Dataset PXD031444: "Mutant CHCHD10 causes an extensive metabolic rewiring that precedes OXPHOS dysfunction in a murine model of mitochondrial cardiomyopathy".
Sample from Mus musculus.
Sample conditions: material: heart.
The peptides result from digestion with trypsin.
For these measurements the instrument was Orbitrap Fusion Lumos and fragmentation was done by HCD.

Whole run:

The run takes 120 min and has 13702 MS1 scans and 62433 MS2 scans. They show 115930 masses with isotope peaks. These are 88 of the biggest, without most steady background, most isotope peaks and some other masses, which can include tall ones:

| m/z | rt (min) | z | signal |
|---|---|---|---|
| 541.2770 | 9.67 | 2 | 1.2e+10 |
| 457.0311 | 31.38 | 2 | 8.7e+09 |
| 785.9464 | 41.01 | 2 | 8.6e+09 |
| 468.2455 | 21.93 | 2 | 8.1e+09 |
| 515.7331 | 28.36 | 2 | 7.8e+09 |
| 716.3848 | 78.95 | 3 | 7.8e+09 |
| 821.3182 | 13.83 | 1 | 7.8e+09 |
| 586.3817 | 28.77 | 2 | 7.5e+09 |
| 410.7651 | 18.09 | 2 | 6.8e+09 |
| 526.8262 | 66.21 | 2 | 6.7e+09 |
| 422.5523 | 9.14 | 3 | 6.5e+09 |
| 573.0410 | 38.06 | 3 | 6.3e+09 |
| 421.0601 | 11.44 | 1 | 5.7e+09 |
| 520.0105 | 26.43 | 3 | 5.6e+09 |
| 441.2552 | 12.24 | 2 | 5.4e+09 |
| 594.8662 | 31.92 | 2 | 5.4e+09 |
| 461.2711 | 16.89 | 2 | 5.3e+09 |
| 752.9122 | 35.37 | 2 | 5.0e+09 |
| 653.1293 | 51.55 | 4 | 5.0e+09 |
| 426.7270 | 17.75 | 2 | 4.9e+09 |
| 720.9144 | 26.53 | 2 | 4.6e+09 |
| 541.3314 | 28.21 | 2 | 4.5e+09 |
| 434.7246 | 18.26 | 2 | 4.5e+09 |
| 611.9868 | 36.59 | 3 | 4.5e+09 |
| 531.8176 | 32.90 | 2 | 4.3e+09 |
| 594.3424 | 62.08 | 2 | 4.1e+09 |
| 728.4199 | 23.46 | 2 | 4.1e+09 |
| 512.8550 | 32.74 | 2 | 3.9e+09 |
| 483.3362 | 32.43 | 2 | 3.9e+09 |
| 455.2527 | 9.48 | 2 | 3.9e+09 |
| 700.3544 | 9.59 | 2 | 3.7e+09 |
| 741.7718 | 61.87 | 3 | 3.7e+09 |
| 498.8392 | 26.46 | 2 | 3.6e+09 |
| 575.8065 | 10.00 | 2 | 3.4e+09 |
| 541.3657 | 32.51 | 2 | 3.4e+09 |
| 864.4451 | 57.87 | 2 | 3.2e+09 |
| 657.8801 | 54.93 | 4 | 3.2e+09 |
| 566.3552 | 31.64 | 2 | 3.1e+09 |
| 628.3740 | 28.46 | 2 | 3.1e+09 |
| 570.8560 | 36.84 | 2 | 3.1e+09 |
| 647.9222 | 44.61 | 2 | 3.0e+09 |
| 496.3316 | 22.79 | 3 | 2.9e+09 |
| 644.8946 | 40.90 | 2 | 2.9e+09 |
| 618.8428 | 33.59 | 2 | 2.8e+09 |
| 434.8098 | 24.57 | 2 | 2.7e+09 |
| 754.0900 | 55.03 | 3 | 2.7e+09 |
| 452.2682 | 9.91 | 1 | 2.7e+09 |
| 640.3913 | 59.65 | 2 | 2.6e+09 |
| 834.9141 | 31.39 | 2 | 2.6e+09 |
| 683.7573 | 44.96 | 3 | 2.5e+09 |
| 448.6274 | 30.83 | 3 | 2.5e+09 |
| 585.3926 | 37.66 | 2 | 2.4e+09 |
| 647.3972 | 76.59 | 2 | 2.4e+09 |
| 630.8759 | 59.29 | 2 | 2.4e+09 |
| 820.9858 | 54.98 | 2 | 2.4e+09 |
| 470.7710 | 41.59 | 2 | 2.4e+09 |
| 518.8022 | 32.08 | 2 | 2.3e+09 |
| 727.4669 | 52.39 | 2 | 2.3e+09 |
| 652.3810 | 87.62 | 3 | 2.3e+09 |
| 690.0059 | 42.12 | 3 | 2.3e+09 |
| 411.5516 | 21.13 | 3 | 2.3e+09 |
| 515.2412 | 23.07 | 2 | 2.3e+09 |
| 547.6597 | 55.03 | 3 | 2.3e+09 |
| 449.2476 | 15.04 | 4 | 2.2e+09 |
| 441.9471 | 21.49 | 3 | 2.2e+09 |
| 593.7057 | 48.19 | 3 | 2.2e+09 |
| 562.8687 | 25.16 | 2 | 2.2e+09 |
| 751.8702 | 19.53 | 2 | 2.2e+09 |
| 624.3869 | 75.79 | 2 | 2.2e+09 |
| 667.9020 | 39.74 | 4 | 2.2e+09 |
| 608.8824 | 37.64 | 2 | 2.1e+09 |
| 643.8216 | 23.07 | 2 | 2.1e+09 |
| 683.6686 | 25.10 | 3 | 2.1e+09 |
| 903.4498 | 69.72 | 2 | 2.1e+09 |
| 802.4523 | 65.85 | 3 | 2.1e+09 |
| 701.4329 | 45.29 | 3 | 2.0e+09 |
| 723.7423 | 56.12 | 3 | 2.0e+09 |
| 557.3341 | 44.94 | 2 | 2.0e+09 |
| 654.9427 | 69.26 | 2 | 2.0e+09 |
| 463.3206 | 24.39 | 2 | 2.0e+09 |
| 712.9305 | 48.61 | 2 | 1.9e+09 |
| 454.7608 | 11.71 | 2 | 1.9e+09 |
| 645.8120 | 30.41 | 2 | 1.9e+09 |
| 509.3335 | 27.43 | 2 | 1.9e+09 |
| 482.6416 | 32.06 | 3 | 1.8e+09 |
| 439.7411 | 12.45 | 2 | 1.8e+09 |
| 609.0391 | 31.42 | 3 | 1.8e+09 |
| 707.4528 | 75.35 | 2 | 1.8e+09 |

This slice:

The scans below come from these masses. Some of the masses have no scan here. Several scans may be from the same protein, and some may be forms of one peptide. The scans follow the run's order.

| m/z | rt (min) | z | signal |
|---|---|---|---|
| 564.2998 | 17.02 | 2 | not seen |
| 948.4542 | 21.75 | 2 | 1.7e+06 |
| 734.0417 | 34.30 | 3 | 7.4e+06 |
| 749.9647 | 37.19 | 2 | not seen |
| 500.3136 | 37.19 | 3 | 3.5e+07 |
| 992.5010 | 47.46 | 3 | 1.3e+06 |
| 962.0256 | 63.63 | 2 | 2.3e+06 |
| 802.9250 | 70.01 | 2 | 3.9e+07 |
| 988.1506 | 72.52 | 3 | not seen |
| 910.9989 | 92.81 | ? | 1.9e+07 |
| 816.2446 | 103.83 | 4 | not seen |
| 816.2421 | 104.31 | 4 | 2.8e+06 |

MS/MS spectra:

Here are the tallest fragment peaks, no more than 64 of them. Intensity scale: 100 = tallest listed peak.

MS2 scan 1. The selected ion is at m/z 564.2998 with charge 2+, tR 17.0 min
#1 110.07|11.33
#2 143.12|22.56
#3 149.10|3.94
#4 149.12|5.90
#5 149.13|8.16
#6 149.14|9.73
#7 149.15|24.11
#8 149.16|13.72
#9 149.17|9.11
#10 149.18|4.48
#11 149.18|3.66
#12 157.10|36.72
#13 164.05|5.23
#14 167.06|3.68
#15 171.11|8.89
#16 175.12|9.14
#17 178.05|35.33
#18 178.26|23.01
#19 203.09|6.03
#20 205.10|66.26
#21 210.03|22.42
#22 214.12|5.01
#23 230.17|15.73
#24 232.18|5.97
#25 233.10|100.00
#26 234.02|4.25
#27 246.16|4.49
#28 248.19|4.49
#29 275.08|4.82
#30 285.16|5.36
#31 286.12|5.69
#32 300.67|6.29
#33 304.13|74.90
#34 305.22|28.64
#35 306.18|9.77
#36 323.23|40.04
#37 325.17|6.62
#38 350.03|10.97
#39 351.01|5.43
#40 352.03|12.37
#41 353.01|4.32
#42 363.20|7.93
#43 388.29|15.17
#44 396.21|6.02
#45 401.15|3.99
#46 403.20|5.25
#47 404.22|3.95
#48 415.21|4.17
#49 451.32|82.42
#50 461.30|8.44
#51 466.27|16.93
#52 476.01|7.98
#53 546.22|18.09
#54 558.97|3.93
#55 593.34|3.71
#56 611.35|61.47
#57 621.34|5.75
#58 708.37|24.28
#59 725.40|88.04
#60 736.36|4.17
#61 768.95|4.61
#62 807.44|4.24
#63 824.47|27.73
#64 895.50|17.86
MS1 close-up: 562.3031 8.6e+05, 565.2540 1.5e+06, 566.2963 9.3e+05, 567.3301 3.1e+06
What it could be:
#1 TMAVNC[+57.0215]K[+304.2071] [0.98]
Protein: Titin (Ttn, A2ASS6)
Fragment assignments: 143.12 int. AV-CO, 171.11 int. AV, 203.09 int. MA, 205.10 a(2)+, 214.12 int. VN, 233.10 b(2)+, 275.08 int. NC[+57.0215], 285.16 int. AVN, 286.12 b(3)-H2O+, 304.13 b(3)+, 305.22 tag ion, 403.20 b(4)+, 404.22 y(4)-NH3++, 451.32 y(1)+, 593.34 y(2)-H2O+, 611.35 y(2)+, 708.37 y(3)-NH3+, 725.40 y(3)+, 807.44 y(4)-NH3+, 824.47 y(4)+, 895.50 y(5)+

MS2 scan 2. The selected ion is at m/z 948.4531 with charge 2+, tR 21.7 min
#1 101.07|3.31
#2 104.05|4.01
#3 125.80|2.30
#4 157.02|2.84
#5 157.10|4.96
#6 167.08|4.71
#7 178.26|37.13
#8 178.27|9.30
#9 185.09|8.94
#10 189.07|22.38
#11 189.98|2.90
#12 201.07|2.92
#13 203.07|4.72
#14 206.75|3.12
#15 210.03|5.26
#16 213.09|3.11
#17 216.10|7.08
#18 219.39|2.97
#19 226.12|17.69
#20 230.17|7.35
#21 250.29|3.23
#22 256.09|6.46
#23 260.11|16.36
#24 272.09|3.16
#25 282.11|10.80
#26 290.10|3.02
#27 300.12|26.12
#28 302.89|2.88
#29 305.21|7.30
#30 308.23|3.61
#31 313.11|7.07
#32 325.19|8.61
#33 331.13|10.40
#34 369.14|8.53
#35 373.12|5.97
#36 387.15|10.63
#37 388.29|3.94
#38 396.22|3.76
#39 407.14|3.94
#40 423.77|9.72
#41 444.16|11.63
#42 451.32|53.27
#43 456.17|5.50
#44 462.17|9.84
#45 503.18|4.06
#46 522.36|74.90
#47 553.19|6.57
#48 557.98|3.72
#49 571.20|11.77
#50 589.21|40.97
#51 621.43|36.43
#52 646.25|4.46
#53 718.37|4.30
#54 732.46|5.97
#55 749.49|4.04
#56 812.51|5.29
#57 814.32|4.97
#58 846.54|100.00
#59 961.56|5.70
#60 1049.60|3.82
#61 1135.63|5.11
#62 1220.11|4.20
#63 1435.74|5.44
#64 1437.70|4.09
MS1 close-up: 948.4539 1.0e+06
What it could be:
#1 MGASDPSDSSDPQVAK[+304.2071] [0.99]
Protein: Titin (Ttn, A2ASS6)
Fragment assignments: 101.07 Imm-Q, 104.05 Imm-M, 157.10 int. PS-CO, 167.08 int. PS-H2O, 185.09 int. PS, 189.07 b(2)+, 203.07 int. SD, 213.09 int. DP, 216.10 int. GAS, 226.12 int. PQ, 260.11 b(3)+, 272.09 int. SDS-H2O, 282.11 int. SDP-H2O, 290.10 int. SDS, 300.12 int. SDP, 305.21 tag ion, 325.19 int. PQV, 331.13 int. GASD, 387.15 int. SDPS, 396.22 int. PQVA, 444.16 b(5)-H2O+, 451.32 y(1)+, 462.17 b(5)+, 522.36 y(2)+, 589.21 int. PSDSSD, 621.43 y(3)+, 646.25 b(7)+, 732.46 y(4)-NH3+, 846.54 y(5)+, 961.56 y(6)+, 1135.63 y(8)+

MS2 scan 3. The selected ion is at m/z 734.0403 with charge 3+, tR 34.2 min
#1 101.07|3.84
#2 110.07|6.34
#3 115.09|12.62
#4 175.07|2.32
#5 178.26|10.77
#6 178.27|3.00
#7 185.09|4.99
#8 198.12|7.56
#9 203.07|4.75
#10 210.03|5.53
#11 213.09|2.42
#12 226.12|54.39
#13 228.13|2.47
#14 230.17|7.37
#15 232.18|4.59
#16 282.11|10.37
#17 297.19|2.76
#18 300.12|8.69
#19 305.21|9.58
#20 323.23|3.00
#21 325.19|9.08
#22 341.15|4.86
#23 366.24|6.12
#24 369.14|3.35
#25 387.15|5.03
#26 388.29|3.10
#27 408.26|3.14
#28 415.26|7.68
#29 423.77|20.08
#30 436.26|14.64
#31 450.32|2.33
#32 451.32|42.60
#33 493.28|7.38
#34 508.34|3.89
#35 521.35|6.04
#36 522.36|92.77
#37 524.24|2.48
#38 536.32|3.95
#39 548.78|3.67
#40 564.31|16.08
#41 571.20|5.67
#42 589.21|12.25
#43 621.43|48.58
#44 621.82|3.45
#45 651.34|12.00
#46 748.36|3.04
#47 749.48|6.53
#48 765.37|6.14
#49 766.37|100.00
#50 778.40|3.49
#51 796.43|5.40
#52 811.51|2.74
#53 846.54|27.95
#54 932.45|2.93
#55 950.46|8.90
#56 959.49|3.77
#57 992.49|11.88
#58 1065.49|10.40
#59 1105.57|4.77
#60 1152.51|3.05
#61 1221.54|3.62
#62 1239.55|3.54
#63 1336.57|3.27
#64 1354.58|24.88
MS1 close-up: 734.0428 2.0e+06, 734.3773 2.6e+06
Relative to scan 2, this peptide measures about 304.21 Da heavier. Recurring here: that scan's y(1)+, y(2)+, y(3)+ and y(5)+. Shifted by that mass: that scan's b(2)+ to 493.28, b(3)+ to 564.31, b(5)+ to 766.37, b(7)+ to 950.46.
What it could be:
#1 [+304.2071]-MGASDPSDSSDPQVAK[+304.2071] [0.99]
Protein: Titin (Ttn, A2ASS6)
Fragment assignments: 101.07 Imm-Q, 175.07 int. SS, 185.09 int. PS, 198.12 int. PQ-CO, 203.07 int. SD, 213.09 int. DP, 226.12 int. PQ, 228.13 int. QV, 282.11 int. SDP-H2O, 300.12 int. SDP, 305.21 tag ion, 325.19 int. PQV, 341.15 int. DPQ, 387.15 int. SDPS, 408.26 a(1)+, 415.26 y(5)-NH3++, 423.77 y(5)++, 436.26 b(1)+, 451.32 y(1)+, 493.28 b(2)+, 522.36 y(2)+, 536.32 a(3)+, 564.31 b(3)+, 589.21 int. PSDSSD, 621.43 y(3)+, 651.34 b(4)+, 748.36 b(5)-H2O+, 749.48 y(4)+, 766.37 b(5)+, 846.54 y(5)+, 932.45 b(7)-H2O+, 950.46 b(7)+, 1065.49 b(8)+, 1152.51 b(9)+, 1221.54 b(10)-H2O+, 1239.55 b(10)+, 1336.57 b(11)-H2O+, 1354.58 b(11)+
Apparently also in the isolation window: [+304.2071]-SQEEVDIHYC[+57.0215]QGK[+304.2071], 3+, precursor 734.38. Ions: 508.34 y(2)+, 778.40 b(4)+, 796.43 y(4)+, 959.49 y(5)+, 992.49 b(6)+, 1105.57 b(7)+

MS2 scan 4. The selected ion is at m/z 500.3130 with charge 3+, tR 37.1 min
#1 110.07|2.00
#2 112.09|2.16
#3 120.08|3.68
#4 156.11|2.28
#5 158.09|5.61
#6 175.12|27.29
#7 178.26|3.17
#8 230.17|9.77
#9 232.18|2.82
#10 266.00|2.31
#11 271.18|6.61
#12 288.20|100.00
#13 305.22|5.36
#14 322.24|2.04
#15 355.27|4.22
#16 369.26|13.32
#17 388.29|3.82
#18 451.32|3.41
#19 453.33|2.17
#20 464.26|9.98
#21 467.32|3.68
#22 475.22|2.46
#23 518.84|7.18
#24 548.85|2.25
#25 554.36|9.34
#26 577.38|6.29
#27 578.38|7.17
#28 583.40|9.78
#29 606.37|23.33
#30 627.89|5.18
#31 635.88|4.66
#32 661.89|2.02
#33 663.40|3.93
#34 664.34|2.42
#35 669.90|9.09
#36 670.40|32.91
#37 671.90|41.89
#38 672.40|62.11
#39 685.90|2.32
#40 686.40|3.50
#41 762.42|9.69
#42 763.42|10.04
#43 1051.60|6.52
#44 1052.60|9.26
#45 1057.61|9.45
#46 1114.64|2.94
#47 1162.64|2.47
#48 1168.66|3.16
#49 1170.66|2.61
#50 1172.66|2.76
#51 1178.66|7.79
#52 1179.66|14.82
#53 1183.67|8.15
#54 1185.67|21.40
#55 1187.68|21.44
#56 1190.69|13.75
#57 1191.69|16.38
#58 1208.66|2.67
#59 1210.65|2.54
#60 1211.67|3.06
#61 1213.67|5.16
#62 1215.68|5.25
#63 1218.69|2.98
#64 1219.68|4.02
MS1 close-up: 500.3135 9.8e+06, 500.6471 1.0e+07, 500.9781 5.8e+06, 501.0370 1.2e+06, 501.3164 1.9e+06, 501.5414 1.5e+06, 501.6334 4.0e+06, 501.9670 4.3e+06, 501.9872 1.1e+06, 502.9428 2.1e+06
What it could be:
#1 [+304.2071]-K[+304.2071]PVYDLR [0.95]
Protein: Titin (Ttn, A2ASS6)
Fragment assignments: 112.09 Imm-R-NH3, 158.09 y(1)-NH3+, 175.12 y(1)+, 271.18 y(2)-NH3+, 288.20 y(2)+, 305.22 tag ion, 369.26 b(1)++, 467.32 b(3)++, 475.22 int. PVYD, 548.85 b(4)++, 606.37 b(5)++, 762.42 y(6)+

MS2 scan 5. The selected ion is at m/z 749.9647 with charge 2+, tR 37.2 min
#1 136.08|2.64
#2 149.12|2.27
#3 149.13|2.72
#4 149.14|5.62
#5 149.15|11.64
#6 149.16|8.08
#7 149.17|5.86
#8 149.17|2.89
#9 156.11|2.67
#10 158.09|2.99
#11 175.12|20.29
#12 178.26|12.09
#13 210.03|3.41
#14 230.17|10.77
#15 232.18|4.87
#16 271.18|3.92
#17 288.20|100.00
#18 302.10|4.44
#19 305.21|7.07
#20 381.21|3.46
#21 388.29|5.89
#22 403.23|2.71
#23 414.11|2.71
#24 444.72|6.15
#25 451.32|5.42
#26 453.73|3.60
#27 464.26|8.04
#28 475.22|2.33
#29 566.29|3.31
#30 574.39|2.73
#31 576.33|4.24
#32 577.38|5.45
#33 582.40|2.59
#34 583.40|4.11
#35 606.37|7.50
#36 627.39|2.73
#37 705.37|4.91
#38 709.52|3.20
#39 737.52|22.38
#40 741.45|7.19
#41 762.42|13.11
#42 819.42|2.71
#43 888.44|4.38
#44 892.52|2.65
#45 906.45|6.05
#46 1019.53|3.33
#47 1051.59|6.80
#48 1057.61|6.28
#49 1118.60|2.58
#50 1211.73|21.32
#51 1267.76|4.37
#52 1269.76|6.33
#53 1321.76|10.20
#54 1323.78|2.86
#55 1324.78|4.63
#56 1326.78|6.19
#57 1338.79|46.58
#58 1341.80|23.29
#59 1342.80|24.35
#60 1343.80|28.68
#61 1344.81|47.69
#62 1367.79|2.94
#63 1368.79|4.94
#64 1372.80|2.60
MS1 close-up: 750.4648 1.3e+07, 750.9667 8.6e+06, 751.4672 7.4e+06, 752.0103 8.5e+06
The same neutral mass as scan 4, at another charge and at about the same time. Recurring here: scan 4's b(5)++, y(1)+, y(2)+ and y(6)+.
What it could be:
#1 [+304.2071]-K[+304.2071]PVYDLR [0.99]
Protein: Titin (Ttn, A2ASS6)
Fragment assignments: 136.08 Imm-Y, 158.09 y(1)-NH3+, 175.12 y(1)+, 271.18 y(2)-NH3+, 288.20 y(2)+, 305.21 tag ion, 403.23 y(3)+, 475.22 int. PVYD, 566.29 y(4)+, 606.37 b(5)++, 709.52 a(1)+, 737.52 b(1)+, 741.45 precursor-NH3++, 762.42 y(6)+, 1211.73 b(5)+

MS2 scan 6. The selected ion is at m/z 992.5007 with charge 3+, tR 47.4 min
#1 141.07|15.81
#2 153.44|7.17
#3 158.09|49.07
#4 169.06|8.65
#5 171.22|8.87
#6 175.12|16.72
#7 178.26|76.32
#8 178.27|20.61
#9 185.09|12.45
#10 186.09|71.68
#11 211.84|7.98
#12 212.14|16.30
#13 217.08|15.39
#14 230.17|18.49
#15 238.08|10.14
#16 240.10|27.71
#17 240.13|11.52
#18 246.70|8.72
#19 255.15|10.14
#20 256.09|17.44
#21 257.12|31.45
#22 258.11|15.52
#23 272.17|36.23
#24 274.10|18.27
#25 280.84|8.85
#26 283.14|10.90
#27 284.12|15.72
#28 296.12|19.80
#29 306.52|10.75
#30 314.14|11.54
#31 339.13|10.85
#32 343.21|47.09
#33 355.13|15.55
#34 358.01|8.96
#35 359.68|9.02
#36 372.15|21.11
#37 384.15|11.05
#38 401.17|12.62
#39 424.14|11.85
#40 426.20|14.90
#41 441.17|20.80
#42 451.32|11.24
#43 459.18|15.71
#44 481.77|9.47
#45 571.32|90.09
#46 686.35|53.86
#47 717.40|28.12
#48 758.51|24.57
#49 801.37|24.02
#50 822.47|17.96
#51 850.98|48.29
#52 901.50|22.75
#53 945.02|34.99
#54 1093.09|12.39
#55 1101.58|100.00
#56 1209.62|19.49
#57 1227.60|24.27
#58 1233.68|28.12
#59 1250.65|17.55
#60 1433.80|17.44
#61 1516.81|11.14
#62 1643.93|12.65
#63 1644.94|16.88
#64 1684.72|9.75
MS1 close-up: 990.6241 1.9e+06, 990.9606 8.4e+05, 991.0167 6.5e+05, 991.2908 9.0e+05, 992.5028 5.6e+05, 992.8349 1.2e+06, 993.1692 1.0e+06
What it could be:
#1 NAADSVSEPSESTGPITVK[+304.2071]DDVEAPR [0.99]
Protein: Titin (Ttn, A2ASS6)
Fragment assignments: 158.09 a(2)+, 169.06 b(2)-NH3+, 175.12 y(1)+, 185.09 int. PS, 186.09 b(2)+, 217.08 int. SE, 240.10 b(3)-NH3+, 255.15 y(2)-NH3+, 256.09 int. ADS-H2O, 257.12 b(3)+, 258.11 int. AAD, 272.17 y(2)+, 274.10 int. ADS, 296.12 int. SEP-H2O, 314.14 int. SEP, 343.21 y(3)+, 355.13 b(4)-NH3+, 372.15 b(4)+, 401.17 int. SEPS, 441.17 b(5)-H2O+, 459.18 b(5)+, 571.32 y(5)+, 686.35 y(6)+, 717.40 y(10)++, 801.37 y(7)+, 822.47 y(12)++, 850.98 y(13)++, 901.50 y(14)++, 945.02 y(15)++, 1101.58 y(18)++, 1209.62 y(20)++, 1233.68 y(8)+, 1250.65 y(21)-NH3++, 1433.80 y(10)+, 1643.93 y(12)+, 1644.94 y(12)+ iso1

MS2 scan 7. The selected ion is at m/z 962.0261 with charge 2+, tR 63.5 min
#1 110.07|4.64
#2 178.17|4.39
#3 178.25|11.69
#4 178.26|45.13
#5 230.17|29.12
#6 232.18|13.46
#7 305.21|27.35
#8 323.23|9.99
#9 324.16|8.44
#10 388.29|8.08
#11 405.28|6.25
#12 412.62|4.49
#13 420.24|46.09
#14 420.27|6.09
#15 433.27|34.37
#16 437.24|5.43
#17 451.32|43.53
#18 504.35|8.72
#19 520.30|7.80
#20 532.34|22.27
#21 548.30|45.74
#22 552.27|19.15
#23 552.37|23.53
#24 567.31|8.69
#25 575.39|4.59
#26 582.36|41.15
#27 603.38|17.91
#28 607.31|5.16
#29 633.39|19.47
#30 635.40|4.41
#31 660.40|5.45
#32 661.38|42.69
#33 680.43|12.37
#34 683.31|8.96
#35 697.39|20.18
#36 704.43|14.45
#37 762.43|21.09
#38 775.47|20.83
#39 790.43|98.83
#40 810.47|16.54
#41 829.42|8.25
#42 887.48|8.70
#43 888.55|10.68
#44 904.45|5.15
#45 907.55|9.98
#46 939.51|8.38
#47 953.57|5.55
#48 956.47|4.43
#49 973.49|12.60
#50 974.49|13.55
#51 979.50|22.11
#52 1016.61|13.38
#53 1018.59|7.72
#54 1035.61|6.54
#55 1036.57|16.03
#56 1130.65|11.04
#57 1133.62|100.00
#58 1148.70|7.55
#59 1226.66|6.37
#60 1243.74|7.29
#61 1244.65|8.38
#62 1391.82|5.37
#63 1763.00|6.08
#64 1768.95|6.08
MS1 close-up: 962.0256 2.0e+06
What it could be:
#1 [+304.2071]-DQLEPPEIDMK[+304.2071] [0.99]
Protein: Titin (Ttn, A2ASS6)
Fragment assignments: 305.21 tag ion, 324.16 int. EPP, 420.24 b(1)+, 437.24 int. LEPP, 451.32 y(1)+, 520.30 a(2)+, 548.30 b(2)+, 552.27 int. PPEID, 567.31 y(7)++, 582.36 y(2)+, 633.39 a(3)+, 661.38 b(3)+, 683.31 int. PPEIDM, 697.39 y(3)+, 762.43 a(4)+, 790.43 b(4)+, 810.47 y(4)+, 887.48 b(5)+, 939.51 y(5)+, 1036.57 y(6)+, 1133.62 y(7)+, 1226.66 b(8)+, 1244.65 y(8)-H2O+
Apparently also in the isolation window: [+304.2071]-QVATALQNLQTK[+304.2071], 2+, precursor 962.08. Ions: 532.34 b(2)+, 552.37 y(2)+, 603.38 b(3)+, 680.43 y(3)+, 704.43 b(4)+, 775.47 b(5)+, 888.55 b(6)+, 907.55 y(5)+, 1016.61 b(7)+, 1035.61 y(6)+, 1130.65 b(8)+, 1148.70 y(7)+, 1243.74 b(9)+, 1391.82 y(10)+

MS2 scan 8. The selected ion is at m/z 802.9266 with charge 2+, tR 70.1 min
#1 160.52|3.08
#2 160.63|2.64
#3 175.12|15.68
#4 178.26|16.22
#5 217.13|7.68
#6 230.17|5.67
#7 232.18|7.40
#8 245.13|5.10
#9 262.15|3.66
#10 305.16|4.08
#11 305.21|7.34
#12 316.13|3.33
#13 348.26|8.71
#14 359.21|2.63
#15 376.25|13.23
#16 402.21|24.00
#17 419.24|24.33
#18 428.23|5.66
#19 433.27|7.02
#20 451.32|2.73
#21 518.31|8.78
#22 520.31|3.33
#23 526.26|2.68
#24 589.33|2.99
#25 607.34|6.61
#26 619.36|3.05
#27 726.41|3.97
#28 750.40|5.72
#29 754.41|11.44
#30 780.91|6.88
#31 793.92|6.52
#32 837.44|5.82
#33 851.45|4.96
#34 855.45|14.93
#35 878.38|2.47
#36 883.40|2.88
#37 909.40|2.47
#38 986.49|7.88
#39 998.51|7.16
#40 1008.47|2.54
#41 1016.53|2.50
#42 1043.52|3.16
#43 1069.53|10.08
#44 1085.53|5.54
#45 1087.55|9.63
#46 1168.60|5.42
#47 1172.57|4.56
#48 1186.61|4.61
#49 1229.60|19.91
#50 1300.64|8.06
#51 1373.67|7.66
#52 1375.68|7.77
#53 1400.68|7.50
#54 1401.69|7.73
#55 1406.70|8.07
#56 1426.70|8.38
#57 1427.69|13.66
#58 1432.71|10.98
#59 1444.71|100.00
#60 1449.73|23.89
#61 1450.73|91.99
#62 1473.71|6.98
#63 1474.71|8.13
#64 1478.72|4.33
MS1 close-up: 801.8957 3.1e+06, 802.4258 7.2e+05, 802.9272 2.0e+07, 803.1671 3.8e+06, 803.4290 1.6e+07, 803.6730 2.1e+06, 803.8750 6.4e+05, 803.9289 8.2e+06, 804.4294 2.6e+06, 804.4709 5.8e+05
What it could be:
#1 [+304.2071]-AGSSFTMTVPFR [0.99]
Protein: Titin (Ttn, A2ASS6)
Fragment assignments: 175.12 y(1)+, 305.16 y(2)-NH3+, 305.21 tag ion, 348.26 a(1)+, 376.25 b(1)+, 402.21 y(3)-NH3+, 419.24 y(3)+, 433.27 b(2)+, 518.31 y(4)+, 520.31 b(3)+, 589.33 b(4)-H2O+, 607.34 b(4)+, 619.36 y(5)+, 726.41 a(5)+, 750.40 y(6)+, 754.41 b(5)+, 793.92 precursor-H2O++, 837.44 b(6)-H2O+, 851.45 y(7)+, 855.45 b(6)+, 986.49 b(7)+, 998.51 y(8)+, 1069.53 b(8)-H2O+, 1087.55 b(8)+, 1168.60 b(9)-H2O+, 1172.57 y(10)+, 1186.61 b(9)+, 1229.60 y(11)+

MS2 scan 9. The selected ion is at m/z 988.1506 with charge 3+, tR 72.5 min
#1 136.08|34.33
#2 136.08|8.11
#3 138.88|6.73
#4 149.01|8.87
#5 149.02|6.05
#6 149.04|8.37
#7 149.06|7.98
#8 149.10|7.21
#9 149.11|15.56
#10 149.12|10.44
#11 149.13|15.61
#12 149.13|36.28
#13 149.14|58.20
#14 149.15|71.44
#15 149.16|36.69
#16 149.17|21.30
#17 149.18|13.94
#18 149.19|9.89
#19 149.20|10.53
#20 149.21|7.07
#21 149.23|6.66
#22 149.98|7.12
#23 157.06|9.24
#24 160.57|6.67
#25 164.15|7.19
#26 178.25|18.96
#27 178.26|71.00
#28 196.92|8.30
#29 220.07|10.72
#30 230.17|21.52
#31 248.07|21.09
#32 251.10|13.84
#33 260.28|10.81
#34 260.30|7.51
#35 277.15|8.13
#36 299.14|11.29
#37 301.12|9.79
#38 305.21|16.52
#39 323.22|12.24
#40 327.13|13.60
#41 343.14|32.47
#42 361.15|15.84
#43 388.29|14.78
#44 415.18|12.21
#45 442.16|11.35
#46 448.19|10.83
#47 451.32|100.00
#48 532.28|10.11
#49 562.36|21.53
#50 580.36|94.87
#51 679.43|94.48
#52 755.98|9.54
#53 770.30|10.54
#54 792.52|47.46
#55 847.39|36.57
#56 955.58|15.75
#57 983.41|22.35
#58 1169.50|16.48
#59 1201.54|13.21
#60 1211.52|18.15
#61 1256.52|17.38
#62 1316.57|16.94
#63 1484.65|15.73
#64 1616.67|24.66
What it could be:
#1 C[+57.0215]SLSWGRPQEDGGADIDYYIVEK[+304.2071] [0.99]
Protein: Titin (Ttn, A2ASS6)
Fragment assignments: 136.08 Imm-Y, 220.07 a(2)+, 248.07 b(2)+, 277.15 int. YI, 299.14 int. YY-CO, 301.12 int. DGGA, 305.21 tag ion, 327.13 int. YY, 343.14 b(3)-H2O+, 361.15 b(3)+, 415.18 int. ADID, 442.16 int. DYY, 448.19 b(4)+, 451.32 y(1)+, 562.36 y(2)-H2O+, 580.36 y(2)+, 679.43 y(3)+, 792.52 y(4)+, 847.39 b(7)+, 955.58 y(5)+, 1201.54 b(10)+, 1316.57 b(11)+, 1616.67 b(15)+

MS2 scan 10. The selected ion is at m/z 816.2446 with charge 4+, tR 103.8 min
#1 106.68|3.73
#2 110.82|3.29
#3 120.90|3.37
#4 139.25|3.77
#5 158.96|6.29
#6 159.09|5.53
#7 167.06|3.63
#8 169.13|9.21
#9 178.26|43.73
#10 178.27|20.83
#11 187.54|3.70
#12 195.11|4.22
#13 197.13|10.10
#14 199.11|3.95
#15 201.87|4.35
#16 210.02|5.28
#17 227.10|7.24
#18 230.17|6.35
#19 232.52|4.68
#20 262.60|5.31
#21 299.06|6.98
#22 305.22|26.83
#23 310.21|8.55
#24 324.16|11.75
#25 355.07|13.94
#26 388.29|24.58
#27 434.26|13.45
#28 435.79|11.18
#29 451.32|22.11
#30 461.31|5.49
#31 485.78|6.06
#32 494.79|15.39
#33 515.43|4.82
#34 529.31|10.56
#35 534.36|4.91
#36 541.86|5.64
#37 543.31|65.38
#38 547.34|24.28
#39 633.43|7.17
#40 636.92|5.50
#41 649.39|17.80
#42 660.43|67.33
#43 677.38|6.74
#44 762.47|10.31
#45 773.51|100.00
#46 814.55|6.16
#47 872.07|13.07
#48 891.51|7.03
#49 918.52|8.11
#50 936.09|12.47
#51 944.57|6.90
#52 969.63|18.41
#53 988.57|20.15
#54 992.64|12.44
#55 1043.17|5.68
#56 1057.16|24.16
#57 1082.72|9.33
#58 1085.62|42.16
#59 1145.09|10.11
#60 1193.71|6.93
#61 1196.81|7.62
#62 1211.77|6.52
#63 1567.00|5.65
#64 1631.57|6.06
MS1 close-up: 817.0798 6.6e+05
What it could be:
#1 [+304.2071]-ELLLPVLIK[+304.2071]DQLEPPEIDM[+15.9949]K[+304.2071] [0.90]
Protein: Titin (Ttn, A2ASS6)
Fragment assignments: 305.22 tag ion, 310.21 int. LPV, 324.16 int. EPP, 434.26 b(1)+, 451.32 y(1)+, 534.36 y(2)-CH4SO+, 547.34 b(2)+, 649.39 y(3)-CH4SO+, 660.43 b(3)+, 762.47 y(4)-CH4SO+, 773.51 b(4)+, 814.55 b(9)++, 872.07 b(10)++, 891.51 y(5)-CH4SO+, 936.09 b(11)++, 969.63 b(6)+, 988.57 y(6)-CH4SO+, 992.64 b(12)++, 1057.16 b(13)++, 1082.72 b(7)+, 1085.62 y(7)-CH4SO+

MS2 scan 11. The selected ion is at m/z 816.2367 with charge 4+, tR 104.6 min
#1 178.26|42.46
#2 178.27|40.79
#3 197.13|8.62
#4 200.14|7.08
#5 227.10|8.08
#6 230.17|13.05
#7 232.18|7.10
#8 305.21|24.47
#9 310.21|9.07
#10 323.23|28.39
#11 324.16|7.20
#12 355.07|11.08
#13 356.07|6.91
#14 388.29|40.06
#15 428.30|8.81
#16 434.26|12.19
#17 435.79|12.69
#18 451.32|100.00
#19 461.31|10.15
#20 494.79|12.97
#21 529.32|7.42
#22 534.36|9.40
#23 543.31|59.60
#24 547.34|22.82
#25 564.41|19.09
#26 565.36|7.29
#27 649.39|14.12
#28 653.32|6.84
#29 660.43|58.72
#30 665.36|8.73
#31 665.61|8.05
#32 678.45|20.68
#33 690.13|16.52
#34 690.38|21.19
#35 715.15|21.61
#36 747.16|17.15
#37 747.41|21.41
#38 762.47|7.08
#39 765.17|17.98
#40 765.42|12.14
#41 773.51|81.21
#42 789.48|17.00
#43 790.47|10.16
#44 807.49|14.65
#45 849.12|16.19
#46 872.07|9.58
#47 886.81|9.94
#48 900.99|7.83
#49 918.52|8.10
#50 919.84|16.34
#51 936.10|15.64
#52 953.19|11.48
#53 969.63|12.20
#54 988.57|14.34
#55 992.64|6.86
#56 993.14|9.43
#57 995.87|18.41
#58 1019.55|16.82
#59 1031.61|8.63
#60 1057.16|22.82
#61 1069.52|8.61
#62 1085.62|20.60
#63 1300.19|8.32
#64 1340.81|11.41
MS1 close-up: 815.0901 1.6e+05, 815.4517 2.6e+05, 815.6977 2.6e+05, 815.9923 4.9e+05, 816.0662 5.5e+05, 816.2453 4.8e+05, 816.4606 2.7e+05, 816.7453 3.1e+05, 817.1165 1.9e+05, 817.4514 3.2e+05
Same precursor as scan 10. Shared peaks include that scan's b(3)+, b(4)+, b(6)+, b(10)++, b(11)++, b(12)++, b(13)++ and y(1)+.
What it could be:
#1 [+304.2071]-ELLLPVLIK[+304.2071]DQLEPPEIDM[+15.9949]K[+304.2071] [0.99]
Protein: Titin (Ttn, A2ASS6)
Fragment assignments: 305.21 tag ion, 310.21 int. LPV, 324.16 int. EPP, 434.26 b(1)+, 451.32 y(1)+, 534.36 y(2)-CH4SO+, 547.34 b(2)+, 649.39 y(3)-CH4SO+, 660.43 b(3)+, 773.51 b(4)+, 789.48 int. IK[+304.2071]DQ, 872.07 b(10)++, 936.10 b(11)++, 969.63 b(6)+, 988.57 y(6)-CH4SO+, 992.64 b(12)++, 993.14 b(12)++ iso1, 1057.16 b(13)++, 1085.62 y(7)-CH4SO+

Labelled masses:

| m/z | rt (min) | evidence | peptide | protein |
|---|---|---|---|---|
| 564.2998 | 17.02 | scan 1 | TMAVNC[+57.0215]K[+304.2071] | Ttn |
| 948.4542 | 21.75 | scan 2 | MGASDPSDSSDPQVAK[+304.2071] | Ttn |
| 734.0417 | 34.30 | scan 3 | [+304.2071]-MGASDPSDSSDPQVAK[+304.2071] | Ttn |
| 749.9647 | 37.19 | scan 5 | [+304.2071]-K[+304.2071]PVYDLR | Ttn |
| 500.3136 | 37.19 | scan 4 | [+304.2071]-K[+304.2071]PVYDLR | Ttn |
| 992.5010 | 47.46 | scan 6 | NAADSVSEPSESTGPITVK[+304.2071]DDVEAPR | Ttn |
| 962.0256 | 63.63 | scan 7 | [+304.2071]-DQLEPPEIDMK[+304.2071] | Ttn |
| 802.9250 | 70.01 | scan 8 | [+304.2071]-AGSSFTMTVPFR | Ttn |
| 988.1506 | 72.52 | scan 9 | C[+57.0215]SLSWGRPQEDGGADIDYYIVEK[+304.2071] | Ttn |
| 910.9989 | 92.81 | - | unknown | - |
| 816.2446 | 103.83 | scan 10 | [+304.2071]-ELLLPVLIK[+304.2071]DQLEPPEIDM[+15.9949]K[+304.2071] | Ttn |
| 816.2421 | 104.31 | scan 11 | [+304.2071]-ELLLPVLIK[+304.2071]DQLEPPEIDM[+15.9949]K[+304.2071] | Ttn |

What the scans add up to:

- Scans 1, 2, 3, 4, 5, 6, 7, 8, 9, 10 and 11: 8 peptides of Titin (Ttn, A2ASS6). These scans cover residues 27552-27577, 27661-27667, 27689-27711, 27824-27830, 27952-27967, 27989-28000 and 28249-28268 of its 35213 residues.